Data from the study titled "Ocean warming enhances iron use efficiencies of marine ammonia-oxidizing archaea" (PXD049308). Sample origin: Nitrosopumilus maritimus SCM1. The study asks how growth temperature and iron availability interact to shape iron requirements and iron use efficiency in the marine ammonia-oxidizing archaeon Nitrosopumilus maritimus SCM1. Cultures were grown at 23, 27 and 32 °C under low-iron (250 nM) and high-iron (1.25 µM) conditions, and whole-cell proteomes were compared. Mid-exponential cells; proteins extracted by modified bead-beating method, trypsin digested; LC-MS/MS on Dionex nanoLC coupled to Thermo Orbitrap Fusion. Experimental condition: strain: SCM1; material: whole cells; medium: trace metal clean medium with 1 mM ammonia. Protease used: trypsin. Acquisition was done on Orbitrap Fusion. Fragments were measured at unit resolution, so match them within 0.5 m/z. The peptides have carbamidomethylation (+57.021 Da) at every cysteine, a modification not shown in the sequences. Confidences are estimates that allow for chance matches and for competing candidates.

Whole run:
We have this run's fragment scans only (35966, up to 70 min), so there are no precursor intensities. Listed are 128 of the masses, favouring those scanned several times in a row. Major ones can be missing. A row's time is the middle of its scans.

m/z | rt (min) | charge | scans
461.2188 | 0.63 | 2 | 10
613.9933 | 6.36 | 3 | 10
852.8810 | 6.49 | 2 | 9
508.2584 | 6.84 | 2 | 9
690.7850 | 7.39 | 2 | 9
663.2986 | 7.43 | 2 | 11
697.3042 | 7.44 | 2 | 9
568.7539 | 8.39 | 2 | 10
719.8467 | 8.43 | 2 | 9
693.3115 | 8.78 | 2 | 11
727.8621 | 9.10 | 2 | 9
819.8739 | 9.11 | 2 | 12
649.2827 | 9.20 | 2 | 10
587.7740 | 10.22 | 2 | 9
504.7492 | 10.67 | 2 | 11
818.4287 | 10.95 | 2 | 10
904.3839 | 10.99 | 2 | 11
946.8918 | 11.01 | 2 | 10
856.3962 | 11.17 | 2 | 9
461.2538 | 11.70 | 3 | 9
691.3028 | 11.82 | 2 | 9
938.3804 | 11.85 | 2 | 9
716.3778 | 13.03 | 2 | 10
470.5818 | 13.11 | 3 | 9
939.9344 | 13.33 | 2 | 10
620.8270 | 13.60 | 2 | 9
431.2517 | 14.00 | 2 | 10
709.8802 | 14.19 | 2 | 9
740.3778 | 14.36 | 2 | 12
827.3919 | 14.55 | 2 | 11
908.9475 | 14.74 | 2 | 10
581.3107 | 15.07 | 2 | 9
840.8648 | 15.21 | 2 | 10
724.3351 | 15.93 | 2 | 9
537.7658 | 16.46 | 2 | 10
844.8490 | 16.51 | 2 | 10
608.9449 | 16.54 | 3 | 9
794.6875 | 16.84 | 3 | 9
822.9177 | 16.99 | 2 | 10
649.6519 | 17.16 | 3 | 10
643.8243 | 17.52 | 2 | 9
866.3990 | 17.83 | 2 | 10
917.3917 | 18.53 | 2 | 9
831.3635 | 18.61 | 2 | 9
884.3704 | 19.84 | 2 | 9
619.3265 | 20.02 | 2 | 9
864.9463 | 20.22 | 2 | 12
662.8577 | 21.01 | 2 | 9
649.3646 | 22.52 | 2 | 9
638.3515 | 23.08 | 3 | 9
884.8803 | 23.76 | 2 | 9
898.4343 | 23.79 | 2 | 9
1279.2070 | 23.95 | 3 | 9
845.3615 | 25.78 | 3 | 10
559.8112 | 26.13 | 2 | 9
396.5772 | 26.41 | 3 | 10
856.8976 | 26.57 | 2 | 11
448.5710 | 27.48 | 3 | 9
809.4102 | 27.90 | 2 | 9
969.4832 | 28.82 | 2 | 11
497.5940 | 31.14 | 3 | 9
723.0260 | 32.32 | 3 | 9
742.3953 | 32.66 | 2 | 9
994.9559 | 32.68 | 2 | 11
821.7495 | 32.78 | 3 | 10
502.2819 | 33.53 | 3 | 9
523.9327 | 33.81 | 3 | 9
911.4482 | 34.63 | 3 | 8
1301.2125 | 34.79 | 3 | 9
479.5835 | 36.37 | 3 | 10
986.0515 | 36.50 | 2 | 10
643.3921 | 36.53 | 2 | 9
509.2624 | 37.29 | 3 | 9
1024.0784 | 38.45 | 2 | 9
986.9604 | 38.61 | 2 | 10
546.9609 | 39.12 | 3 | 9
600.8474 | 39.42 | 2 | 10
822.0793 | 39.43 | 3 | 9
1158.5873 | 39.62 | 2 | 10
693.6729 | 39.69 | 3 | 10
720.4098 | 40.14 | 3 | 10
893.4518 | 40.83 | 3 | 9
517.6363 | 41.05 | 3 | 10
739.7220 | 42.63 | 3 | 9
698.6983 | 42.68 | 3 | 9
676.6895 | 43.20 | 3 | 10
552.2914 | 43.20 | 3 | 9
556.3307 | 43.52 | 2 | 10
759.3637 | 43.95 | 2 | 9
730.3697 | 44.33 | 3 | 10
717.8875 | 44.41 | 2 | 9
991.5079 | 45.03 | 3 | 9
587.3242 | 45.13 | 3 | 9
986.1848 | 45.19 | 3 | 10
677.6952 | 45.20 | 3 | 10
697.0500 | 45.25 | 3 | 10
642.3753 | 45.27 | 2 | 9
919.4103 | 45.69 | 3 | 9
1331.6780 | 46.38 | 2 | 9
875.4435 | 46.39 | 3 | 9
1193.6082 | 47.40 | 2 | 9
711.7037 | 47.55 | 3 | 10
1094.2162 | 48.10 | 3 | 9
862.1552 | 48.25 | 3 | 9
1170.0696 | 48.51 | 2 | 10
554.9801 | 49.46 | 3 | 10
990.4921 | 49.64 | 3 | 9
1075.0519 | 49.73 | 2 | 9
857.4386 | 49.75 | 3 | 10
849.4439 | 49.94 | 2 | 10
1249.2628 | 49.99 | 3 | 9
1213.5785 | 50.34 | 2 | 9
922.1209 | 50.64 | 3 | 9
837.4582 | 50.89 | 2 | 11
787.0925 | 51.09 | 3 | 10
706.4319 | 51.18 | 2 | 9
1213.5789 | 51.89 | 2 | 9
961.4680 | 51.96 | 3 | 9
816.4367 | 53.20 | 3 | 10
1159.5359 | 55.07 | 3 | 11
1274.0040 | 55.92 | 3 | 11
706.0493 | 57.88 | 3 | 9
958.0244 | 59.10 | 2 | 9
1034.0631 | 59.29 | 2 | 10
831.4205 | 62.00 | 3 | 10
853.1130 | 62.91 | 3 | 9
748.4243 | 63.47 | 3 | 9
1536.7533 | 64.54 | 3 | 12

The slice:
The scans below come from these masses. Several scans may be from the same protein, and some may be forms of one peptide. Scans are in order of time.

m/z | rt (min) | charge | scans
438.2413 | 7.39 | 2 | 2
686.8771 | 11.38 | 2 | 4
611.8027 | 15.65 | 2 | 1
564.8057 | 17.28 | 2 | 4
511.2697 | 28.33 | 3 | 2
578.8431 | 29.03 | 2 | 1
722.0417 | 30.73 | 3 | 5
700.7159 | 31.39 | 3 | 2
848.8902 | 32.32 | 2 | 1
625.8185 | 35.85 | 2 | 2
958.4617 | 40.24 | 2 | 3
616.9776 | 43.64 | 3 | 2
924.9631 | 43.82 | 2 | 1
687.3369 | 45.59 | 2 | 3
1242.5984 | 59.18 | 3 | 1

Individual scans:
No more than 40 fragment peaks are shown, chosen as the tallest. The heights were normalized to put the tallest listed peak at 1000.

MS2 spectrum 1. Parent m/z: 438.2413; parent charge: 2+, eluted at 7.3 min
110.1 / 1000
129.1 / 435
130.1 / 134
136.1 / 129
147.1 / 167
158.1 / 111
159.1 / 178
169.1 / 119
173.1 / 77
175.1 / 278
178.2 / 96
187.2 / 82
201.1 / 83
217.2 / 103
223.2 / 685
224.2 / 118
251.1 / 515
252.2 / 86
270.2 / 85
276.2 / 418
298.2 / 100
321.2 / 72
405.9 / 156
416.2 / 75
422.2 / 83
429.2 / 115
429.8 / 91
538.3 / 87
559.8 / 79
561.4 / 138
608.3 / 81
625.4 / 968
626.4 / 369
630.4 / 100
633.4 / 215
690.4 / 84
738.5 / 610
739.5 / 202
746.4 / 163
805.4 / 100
Candidates, best first:
#1 HLSVTYR 99%
Protein: ABC transporter related (Nmar_0329, A9A441)
Assignments: 625.4: y5 | 223.2: a2 | 738.5: y6 | 251.1: b2 | 626.4: y5 13C | 175.1: y1 | 739.5: y6 13C | 136.1: imm(Y) | 429.2: parent-H2O++ | 158.1: y1-NH3 | 538.3: y4 or b5 | 422.2: y3-NH3 | 608.3: y5-NH3

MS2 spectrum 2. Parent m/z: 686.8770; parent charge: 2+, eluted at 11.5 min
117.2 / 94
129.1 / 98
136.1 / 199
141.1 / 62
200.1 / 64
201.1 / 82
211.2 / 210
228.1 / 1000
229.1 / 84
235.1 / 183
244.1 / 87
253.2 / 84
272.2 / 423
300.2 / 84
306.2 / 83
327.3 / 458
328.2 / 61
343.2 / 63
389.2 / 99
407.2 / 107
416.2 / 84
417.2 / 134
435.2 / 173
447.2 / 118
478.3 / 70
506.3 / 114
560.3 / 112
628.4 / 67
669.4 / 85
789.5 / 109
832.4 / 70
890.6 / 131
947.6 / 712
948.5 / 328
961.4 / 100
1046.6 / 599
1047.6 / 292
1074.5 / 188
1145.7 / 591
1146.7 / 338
Candidates, best first:
#1 VQVVGTTQINGEK 99%
Protein: Lysine 2,3-aminomutase related protein (Nmar_1772, A9A3W8)
Assignments: 228.1: b2 | 947.6: y9 | 1046.6: y10 | 1145.7: y11 | 327.3: b3 | 1146.7: y11 13C | 948.5: y9 13C | 1047.6: y10 13C | 211.2: b2-NH3 | 890.6: y8 | 447.2: y4 | 560.3: y5 | 789.5: y7 | 129.1: y1-H2O | 628.4: y12-H2O++ | 200.1: a2

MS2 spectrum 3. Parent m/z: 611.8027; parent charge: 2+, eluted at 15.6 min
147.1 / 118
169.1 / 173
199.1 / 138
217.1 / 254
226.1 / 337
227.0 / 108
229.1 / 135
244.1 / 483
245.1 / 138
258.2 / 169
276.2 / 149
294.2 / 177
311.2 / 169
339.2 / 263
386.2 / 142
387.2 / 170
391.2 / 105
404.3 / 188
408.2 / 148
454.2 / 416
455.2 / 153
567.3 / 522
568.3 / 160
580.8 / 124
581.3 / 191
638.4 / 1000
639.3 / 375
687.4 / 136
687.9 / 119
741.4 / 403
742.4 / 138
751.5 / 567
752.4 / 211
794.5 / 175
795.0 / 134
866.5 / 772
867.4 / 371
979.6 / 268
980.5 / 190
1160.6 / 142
Candidates, best first:
#1 ENLDIAYQEK 99%
Protein: ABC transporter related (Nmar_0329, A9A441)
Assignments: 638.4: y5 | 866.5: y7 | 751.5: y6 | 567.3: y4 | 244.1: b2 | 454.2: b4-H2O | 639.3: y5 13C | 867.4: y7 13C | 226.1: b2-H2O | 979.6: y8 | 339.2: b3-H2O | 752.4: y6 13C | 980.5: y8 13C | 404.3: y3 | 387.2: y3-NH3 | 258.2: y2-H2O | 276.2: y2 | 386.2: y3-H2O | 147.1: y1

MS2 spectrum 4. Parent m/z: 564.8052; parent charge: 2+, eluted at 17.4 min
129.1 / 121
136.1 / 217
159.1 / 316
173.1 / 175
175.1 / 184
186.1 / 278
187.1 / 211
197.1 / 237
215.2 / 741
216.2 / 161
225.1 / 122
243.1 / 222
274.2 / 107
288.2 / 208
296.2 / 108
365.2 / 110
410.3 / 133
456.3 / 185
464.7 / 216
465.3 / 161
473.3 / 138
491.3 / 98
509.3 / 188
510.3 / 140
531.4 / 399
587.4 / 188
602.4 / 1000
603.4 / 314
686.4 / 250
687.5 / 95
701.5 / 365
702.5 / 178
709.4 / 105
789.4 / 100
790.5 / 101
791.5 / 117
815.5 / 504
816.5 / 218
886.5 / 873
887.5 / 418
Candidates, best first:
#1 EIANVANEIR 99%
Protein: Lysine 2,3-aminomutase related protein (Nmar_1772, A9A3W8)
Assignments: 602.4: y5 | 886.5: y8 | 215.2: a2 | 815.5: y7 | 887.5: y8 13C | 531.4: y4 | 701.5: y6 | 603.4: y5 13C | 243.1: b2 | 816.5: y7 13C | 288.2: y2 | 509.3: b5-H2O | 175.1: y1 | 702.5: y6 13C | 410.3: b4-H2O | 225.1: b2-H2O | 296.2: b3-H2O

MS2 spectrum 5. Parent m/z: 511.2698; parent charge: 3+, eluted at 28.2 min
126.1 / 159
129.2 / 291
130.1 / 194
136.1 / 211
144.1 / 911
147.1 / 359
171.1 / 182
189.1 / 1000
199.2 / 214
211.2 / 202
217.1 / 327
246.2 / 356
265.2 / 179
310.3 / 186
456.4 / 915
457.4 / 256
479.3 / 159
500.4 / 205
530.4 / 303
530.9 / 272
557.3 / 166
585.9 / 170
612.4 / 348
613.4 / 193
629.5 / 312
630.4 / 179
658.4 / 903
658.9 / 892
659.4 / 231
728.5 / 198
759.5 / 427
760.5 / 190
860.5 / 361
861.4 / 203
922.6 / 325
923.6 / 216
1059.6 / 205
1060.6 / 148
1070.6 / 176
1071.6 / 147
Candidates, best first:
#1 DTGAQHYFGVPLVK 99%
Protein: Lysine 2,3-aminomutase related protein (Nmar_1772, A9A3W8)
Assignments: 189.1: a2 | 456.4: y4 | 658.4: y12++ | 759.5: y7 | 147.1: y1 | 246.2: y2 | 612.4: y6 | 217.1: b2 | 922.6: y8 | 530.4: y9++ | 129.2: y1-H2O | 457.4: y4 13C | 923.6: y8 13C | 199.2: b2-H2O | 136.1: imm(Y) | 1059.6: y9 | 760.5: y7 13C | 1060.6: y9 13C

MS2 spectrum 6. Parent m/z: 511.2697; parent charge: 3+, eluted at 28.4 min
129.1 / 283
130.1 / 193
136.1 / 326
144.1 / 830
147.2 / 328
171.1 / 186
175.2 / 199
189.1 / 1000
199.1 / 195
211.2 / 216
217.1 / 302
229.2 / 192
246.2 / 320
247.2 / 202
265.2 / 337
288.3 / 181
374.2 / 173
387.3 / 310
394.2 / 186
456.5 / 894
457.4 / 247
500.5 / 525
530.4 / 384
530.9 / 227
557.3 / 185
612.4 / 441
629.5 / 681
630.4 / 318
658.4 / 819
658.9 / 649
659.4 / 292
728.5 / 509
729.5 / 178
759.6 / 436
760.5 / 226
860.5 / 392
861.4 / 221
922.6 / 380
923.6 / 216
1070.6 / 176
Same precursor as scan 5 and at about the same time. The peaks in common include scan 5's y1, y2, y4, y6, y7, y8, y9++ and y12++.
Candidates, best first:
#1 DTGAQHYFGVPLVK 99%
Protein: Lysine 2,3-aminomutase related protein (Nmar_1772, A9A3W8)
Assignments: 189.1: a2 | 456.5: y4 | 658.4: y12++ | 612.4: y6 | 759.6: y7 | 530.4: y9++ | 922.6: y8 | 147.2: y1 | 136.1: imm(Y) | 246.2: y2 | 387.3: b7++ | 217.1: b2 | 129.1: y1-H2O | 457.4: y4 13C | 760.5: y7 13C | 923.6: y8 13C | 199.1: b2-H2O

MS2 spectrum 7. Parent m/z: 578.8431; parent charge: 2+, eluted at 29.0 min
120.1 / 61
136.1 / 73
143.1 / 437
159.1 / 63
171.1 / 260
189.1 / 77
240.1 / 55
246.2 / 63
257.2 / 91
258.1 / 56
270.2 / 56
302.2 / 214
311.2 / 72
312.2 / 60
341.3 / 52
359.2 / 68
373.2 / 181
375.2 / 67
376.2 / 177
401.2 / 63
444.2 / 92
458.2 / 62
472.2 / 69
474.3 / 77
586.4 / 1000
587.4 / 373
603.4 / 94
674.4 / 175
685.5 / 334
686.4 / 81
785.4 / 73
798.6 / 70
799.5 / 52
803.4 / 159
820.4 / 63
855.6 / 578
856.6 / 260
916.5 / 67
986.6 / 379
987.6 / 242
Candidates, best first:
#1 AVMGLVPITAGK 99%
Protein: ABC transporter related (Nmar_0329, A9A441)
Assignments: 586.4: y6 | 855.6: y9 | 143.1: a2 | 986.6: y10 | 587.4: y6 13C | 685.5: y7 | 171.1: b2 | 856.6: y9 13C | 987.6: y10 13C | 302.2: b3 | 376.2: y4 | 444.2: a5 | 257.2: y3-H2O | 686.4: y7 13C | 798.6: y8 | 341.3: b4-H2O

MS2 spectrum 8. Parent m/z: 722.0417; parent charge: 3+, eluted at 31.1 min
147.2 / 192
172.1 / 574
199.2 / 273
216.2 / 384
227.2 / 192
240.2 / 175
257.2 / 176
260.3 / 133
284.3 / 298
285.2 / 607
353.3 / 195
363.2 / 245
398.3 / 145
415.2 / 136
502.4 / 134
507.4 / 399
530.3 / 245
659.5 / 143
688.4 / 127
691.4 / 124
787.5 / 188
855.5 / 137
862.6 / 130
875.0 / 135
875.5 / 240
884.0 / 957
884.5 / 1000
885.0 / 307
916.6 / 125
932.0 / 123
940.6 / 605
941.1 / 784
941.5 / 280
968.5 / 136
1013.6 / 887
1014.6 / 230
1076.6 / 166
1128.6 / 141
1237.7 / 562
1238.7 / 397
Candidates, best first:
#1 GNIIGTSFHPELTDDLAVHK 90%
Protein: Pyridoxal 5'-phosphate synthase subunit PdxT (pdxT, A9A4S0)
Assignments: 884.0: y16++ | 285.2: b3 | 940.6: y17++ | 172.1: b2 | 1237.7: y11 | 1238.7: y11 13C | 284.3: y2 | 147.2: y1 | 257.2: a3 | 398.3: b4 | 855.5: y15++ | 875.0: y16-H2O++

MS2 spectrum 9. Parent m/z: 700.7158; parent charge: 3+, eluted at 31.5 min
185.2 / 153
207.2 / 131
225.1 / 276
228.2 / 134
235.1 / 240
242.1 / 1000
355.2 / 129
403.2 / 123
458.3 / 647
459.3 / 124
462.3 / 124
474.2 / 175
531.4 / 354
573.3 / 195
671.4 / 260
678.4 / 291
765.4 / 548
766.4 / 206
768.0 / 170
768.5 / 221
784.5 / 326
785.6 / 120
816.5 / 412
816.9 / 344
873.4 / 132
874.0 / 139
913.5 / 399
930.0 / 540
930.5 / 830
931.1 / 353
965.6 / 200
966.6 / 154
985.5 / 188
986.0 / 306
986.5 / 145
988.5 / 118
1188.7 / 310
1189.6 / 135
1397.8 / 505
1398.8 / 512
Candidates, best first:
#1 LQLNPHPAGQMELNVPTLK 99%
Protein: Lysine 2,3-aminomutase related protein (Nmar_1772, A9A3W8)
Assignments: 242.1: b2 | 458.3: y4 | 930.0: y17++ | 1398.8: y13 13C | 1397.8: y13 | 816.5: y15++ | 913.5: y8 | 784.5: y7 | 225.1: b2-NH3 | 671.4: y6 | 235.1: b4++ | 985.5: y18-NH3++ or y18-H2O++ | 768.0: y14++ | 873.4: y16++ | 355.2: b3 | 459.3: y4 13C | 785.6: y7 13C

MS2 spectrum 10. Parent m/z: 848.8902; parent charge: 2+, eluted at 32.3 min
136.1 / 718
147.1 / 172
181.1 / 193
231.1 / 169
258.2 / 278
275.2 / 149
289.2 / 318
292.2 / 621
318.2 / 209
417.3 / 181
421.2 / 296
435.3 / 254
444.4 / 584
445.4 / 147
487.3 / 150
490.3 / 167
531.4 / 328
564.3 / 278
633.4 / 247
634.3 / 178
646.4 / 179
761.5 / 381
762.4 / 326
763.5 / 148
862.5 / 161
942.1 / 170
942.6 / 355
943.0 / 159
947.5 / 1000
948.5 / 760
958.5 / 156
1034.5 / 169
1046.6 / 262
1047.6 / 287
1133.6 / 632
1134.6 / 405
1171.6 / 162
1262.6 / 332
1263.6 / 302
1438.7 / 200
Candidates, best first:
#1 [Acetyl]-TYQESVWDDSPSLK 99%
Protein: Lysine 2,3-aminomutase related protein (Nmar_1772, A9A3W8)
Assignments: 947.5: y8 | 948.5: y8 13C | 136.1: imm(Y) | 1133.6: y10 | 444.4: y4 | 1134.6: y10 13C | 761.5: y7 | 1262.6: y11 | 531.4: y5 | 289.2: b2-H2O | 1263.6: y11 13C | 564.3: b4 | 1046.6: y9 | 435.3: b3 | 633.4: b5-H2O | 417.3: b3-H2O | 646.4: y6 | 147.1: y1 | 1034.5: b8-NH3 | 445.4: y4 13C

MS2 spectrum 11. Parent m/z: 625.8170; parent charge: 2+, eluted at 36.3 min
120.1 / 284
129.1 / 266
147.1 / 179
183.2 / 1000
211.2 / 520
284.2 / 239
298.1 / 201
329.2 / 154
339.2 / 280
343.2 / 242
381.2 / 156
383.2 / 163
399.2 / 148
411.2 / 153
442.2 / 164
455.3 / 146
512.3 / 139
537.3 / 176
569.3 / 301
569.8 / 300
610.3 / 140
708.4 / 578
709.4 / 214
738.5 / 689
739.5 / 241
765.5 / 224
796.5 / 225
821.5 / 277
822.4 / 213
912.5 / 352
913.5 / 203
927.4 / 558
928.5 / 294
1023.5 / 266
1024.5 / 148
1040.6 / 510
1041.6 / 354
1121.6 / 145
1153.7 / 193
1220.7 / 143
Candidates, best first:
#1 IPIMWNDFSK 99%
Protein: Methyltransferase type 11 (Nmar_1366, A9A2M3)
Assignments: 183.2: a2 | 738.5: b6-NH3 | 927.4: y7 | 211.2: b2 | 1040.6: y8 | 1041.6: y8 13C | 569.3: y9++ | 928.5: y7 13C | 120.1: imm(F) | 1023.5: y8-NH3 | 129.1: y1-H2O | 739.5: b6-NH3 13C | 796.5: y6 | 147.1: y1 | 381.2: y3 | 1024.5: y8-NH3 13C | 455.3: b4 | 610.3: y5

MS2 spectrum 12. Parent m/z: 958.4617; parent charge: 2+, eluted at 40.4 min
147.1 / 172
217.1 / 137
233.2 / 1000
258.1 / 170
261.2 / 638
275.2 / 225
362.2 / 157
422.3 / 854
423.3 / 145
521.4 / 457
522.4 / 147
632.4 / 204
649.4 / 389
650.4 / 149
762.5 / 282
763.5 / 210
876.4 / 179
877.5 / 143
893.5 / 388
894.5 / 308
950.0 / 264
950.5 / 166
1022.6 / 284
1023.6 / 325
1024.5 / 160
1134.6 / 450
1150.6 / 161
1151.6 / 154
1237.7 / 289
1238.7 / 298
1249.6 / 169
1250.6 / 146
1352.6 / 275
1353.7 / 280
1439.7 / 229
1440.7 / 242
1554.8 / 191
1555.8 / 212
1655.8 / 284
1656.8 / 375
Candidates, best first:
#1 FLTDSDSQEMLQVFQK 99%
Protein: Lysine 2,3-aminomutase related protein (Nmar_1772, A9A3W8)
Assignments: 233.2: a2 | 422.3: y3 | 261.2: b2 | 521.4: y4 | 649.4: y5 | 893.5: y7 | 1023.6: b9 | 1237.7: y10 | 1655.8: y14 | 1022.6: y8 | 762.5: y6 | 1353.7: y11 13C | 1352.6: y11 | 1440.7: y12 13C | 1439.7: y12 | 275.2: y2 | 1555.8: y13 13C | 632.4: y5-NH3 | 1554.8: y13 | 876.4: b8-H2O | 147.1: y1 | 258.1: y2-NH3 | 1249.6: b11-H2O | 1150.6: y9 | 1024.5: b9 13C | 362.2: b3 | 650.4: y5 13C | 522.4: y4 13C | 423.3: y3 13C

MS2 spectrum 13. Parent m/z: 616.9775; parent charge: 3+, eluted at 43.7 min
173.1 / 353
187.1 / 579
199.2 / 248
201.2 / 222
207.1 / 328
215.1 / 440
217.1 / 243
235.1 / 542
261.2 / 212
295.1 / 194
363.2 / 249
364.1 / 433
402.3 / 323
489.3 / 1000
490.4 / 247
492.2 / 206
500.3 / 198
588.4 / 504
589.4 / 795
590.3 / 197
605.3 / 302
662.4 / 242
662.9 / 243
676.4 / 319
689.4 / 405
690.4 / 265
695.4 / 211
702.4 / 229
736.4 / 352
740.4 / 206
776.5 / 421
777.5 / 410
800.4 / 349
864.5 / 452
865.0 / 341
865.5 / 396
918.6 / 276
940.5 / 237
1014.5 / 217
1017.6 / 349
Candidates, best first:
#1 AYEIFSQAYSTVSGLGR 99%
Protein: Lysine 2,3-aminomutase related protein (Nmar_1772, A9A3W8)
Assignments: 489.3: y5 | 235.1: b2 | 588.4: y6 | 364.1: b3 | 776.5: y8 | 689.4: y7 | 173.1: y3++ | 800.4: b15-H2O++ | 207.1: a2 | 402.3: y4 | 490.4: y5 13C | 217.1: b2-H2O

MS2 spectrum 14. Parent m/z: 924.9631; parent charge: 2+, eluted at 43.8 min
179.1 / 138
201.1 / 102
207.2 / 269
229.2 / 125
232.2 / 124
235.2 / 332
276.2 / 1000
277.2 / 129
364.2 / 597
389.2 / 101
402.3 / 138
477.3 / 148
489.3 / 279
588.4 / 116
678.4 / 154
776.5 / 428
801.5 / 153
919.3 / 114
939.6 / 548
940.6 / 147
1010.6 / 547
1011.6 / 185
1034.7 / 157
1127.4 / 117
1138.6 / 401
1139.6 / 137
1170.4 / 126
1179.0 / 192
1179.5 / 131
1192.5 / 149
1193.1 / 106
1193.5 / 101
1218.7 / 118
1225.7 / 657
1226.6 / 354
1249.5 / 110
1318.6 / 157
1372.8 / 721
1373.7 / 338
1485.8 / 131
The same neutral mass as scan 13, in a different charge state and at about the same time. Recurring here: that scan's b2, b3, y4, y5, y6 and y8.
Candidates, best first:
#1 AYEIFSQAYSTVSGLGR 99%
Protein: Lysine 2,3-aminomutase related protein (Nmar_1772, A9A3W8)
Assignments: 1372.8: y13 | 1225.7: y12 | 364.2: b3 | 939.6: y9 | 1010.6: y10 | 776.5: y8 | 1138.6: y11 | 1226.6: y12 13C | 1373.7: y13 13C | 235.2: b2 | 489.3: y5 | 207.2: a2 | 1011.6: y10 13C | 477.3: b4 | 940.6: y9 13C | 402.3: y4 | 1139.6: y11 13C | 1485.8: y14 | 232.2: y2 | 588.4: y6

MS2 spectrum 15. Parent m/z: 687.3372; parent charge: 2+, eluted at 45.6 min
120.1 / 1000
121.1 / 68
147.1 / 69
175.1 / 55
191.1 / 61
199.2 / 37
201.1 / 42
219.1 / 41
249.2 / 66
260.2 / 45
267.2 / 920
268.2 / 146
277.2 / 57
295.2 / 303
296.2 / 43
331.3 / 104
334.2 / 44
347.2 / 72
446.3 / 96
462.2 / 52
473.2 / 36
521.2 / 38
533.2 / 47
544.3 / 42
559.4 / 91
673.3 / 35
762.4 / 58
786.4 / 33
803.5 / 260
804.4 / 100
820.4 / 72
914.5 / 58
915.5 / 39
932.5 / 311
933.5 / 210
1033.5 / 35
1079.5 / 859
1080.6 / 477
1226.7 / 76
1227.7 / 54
Candidates, best first:
#1 FFFEDELDAIK 99%
Protein: Lysine 2,3-aminomutase related protein (Nmar_1772, A9A3W8)
Assignments: 267.2: a2 | 1079.5: y9 | 1080.6: y9 13C | 932.5: y8 | 295.2: b2 | 803.5: y7 | 933.5: y8 13C | 331.3: y3 | 804.4: y7 13C | 446.3: y4 | 559.4: y5 | 1226.7: y10 | 147.1: y1 | 914.5: y8-H2O | 277.2: b2-H2O | 260.2: y2 | 786.4: y7-NH3

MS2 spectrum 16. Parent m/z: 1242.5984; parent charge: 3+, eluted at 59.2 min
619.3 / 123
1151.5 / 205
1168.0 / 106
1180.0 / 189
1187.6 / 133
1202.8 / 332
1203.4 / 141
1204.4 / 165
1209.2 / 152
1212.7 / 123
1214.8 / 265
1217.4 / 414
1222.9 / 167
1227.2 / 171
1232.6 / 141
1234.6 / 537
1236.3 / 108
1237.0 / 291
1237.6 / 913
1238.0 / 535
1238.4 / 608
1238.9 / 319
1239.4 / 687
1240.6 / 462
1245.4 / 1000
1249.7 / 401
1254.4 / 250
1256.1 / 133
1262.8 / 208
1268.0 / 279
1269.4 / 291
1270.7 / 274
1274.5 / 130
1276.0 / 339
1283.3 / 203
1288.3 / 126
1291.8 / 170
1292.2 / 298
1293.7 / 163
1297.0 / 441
Candidates, best first:
#1 FAMQEGEQLVQYVSEHPEISDVLFTGGDPMIMK 55%
Protein: Lysine 2,3-aminomutase related protein (Nmar_1772, A9A3W8), if the peptide is right
Assignments: 1297.0: y23++ | 1151.5: y21++ | 1288.3: y23-H2O++ | 619.3: y5

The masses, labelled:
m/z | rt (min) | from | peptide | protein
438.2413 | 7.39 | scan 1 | HLSVTYR | ABC transporter related (A9A441)
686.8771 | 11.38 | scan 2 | VQVVGTTQINGEK | Lysine 2,3-aminomutase related protein (A9A3W8)
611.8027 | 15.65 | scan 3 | ENLDIAYQEK | ABC transporter related (A9A441)
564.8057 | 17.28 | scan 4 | EIANVANEIR | Lysine 2,3-aminomutase related protein (A9A3W8)
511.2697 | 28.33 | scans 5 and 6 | DTGAQHYFGVPLVK | Lysine 2,3-aminomutase related protein (A9A3W8)
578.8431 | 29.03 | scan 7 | AVMGLVPITAGK | ABC transporter related (A9A441)
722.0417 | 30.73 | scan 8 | GNIIGTSFHPELTDDLAVHK | pdxT
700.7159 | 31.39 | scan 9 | LQLNPHPAGQMELNVPTLK | Lysine 2,3-aminomutase related protein (A9A3W8)
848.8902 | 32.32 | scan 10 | [Acetyl]-TYQESVWDDSPSLK | Lysine 2,3-aminomutase related protein (A9A3W8)
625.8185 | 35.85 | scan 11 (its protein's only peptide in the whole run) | IPIMWNDFSK | Methyltransferase type 11 (A9A2M3) (rests on one peptide)
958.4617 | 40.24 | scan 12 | FLTDSDSQEMLQVFQK | Lysine 2,3-aminomutase related protein (A9A3W8)
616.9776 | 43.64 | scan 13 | AYEIFSQAYSTVSGLGR | Lysine 2,3-aminomutase related protein (A9A3W8)
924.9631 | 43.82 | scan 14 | AYEIFSQAYSTVSGLGR | Lysine 2,3-aminomutase related protein (A9A3W8)
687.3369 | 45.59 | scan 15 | FFFEDELDAIK | Lysine 2,3-aminomutase related protein (A9A3W8)
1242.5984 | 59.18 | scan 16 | FAMQEGEQLVQYVSEHPEISDVLFTGGDPMIMK (uncertain) | Lysine 2,3-aminomutase related protein (A9A3W8), if the peptide is right

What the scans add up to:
- Scans 1, 3 and 7: 3 peptides of ABC transporter related (Nmar_0329, A9A441). These scans cover residues 23-29, 63-74 and 241-250 of its 256 residues.
- Scans 2, 4, 5, 6, 9, 10, 12, 13, 14 and 15: 8 peptides of Lysine 2,3-aminomutase related protein (Nmar_1772, A9A3W8). These scans cover residues 2-15, 100-128, 243-258, 336-366, 380-392 and 433-443 of its 448 residues. Scan 16 may belong here too.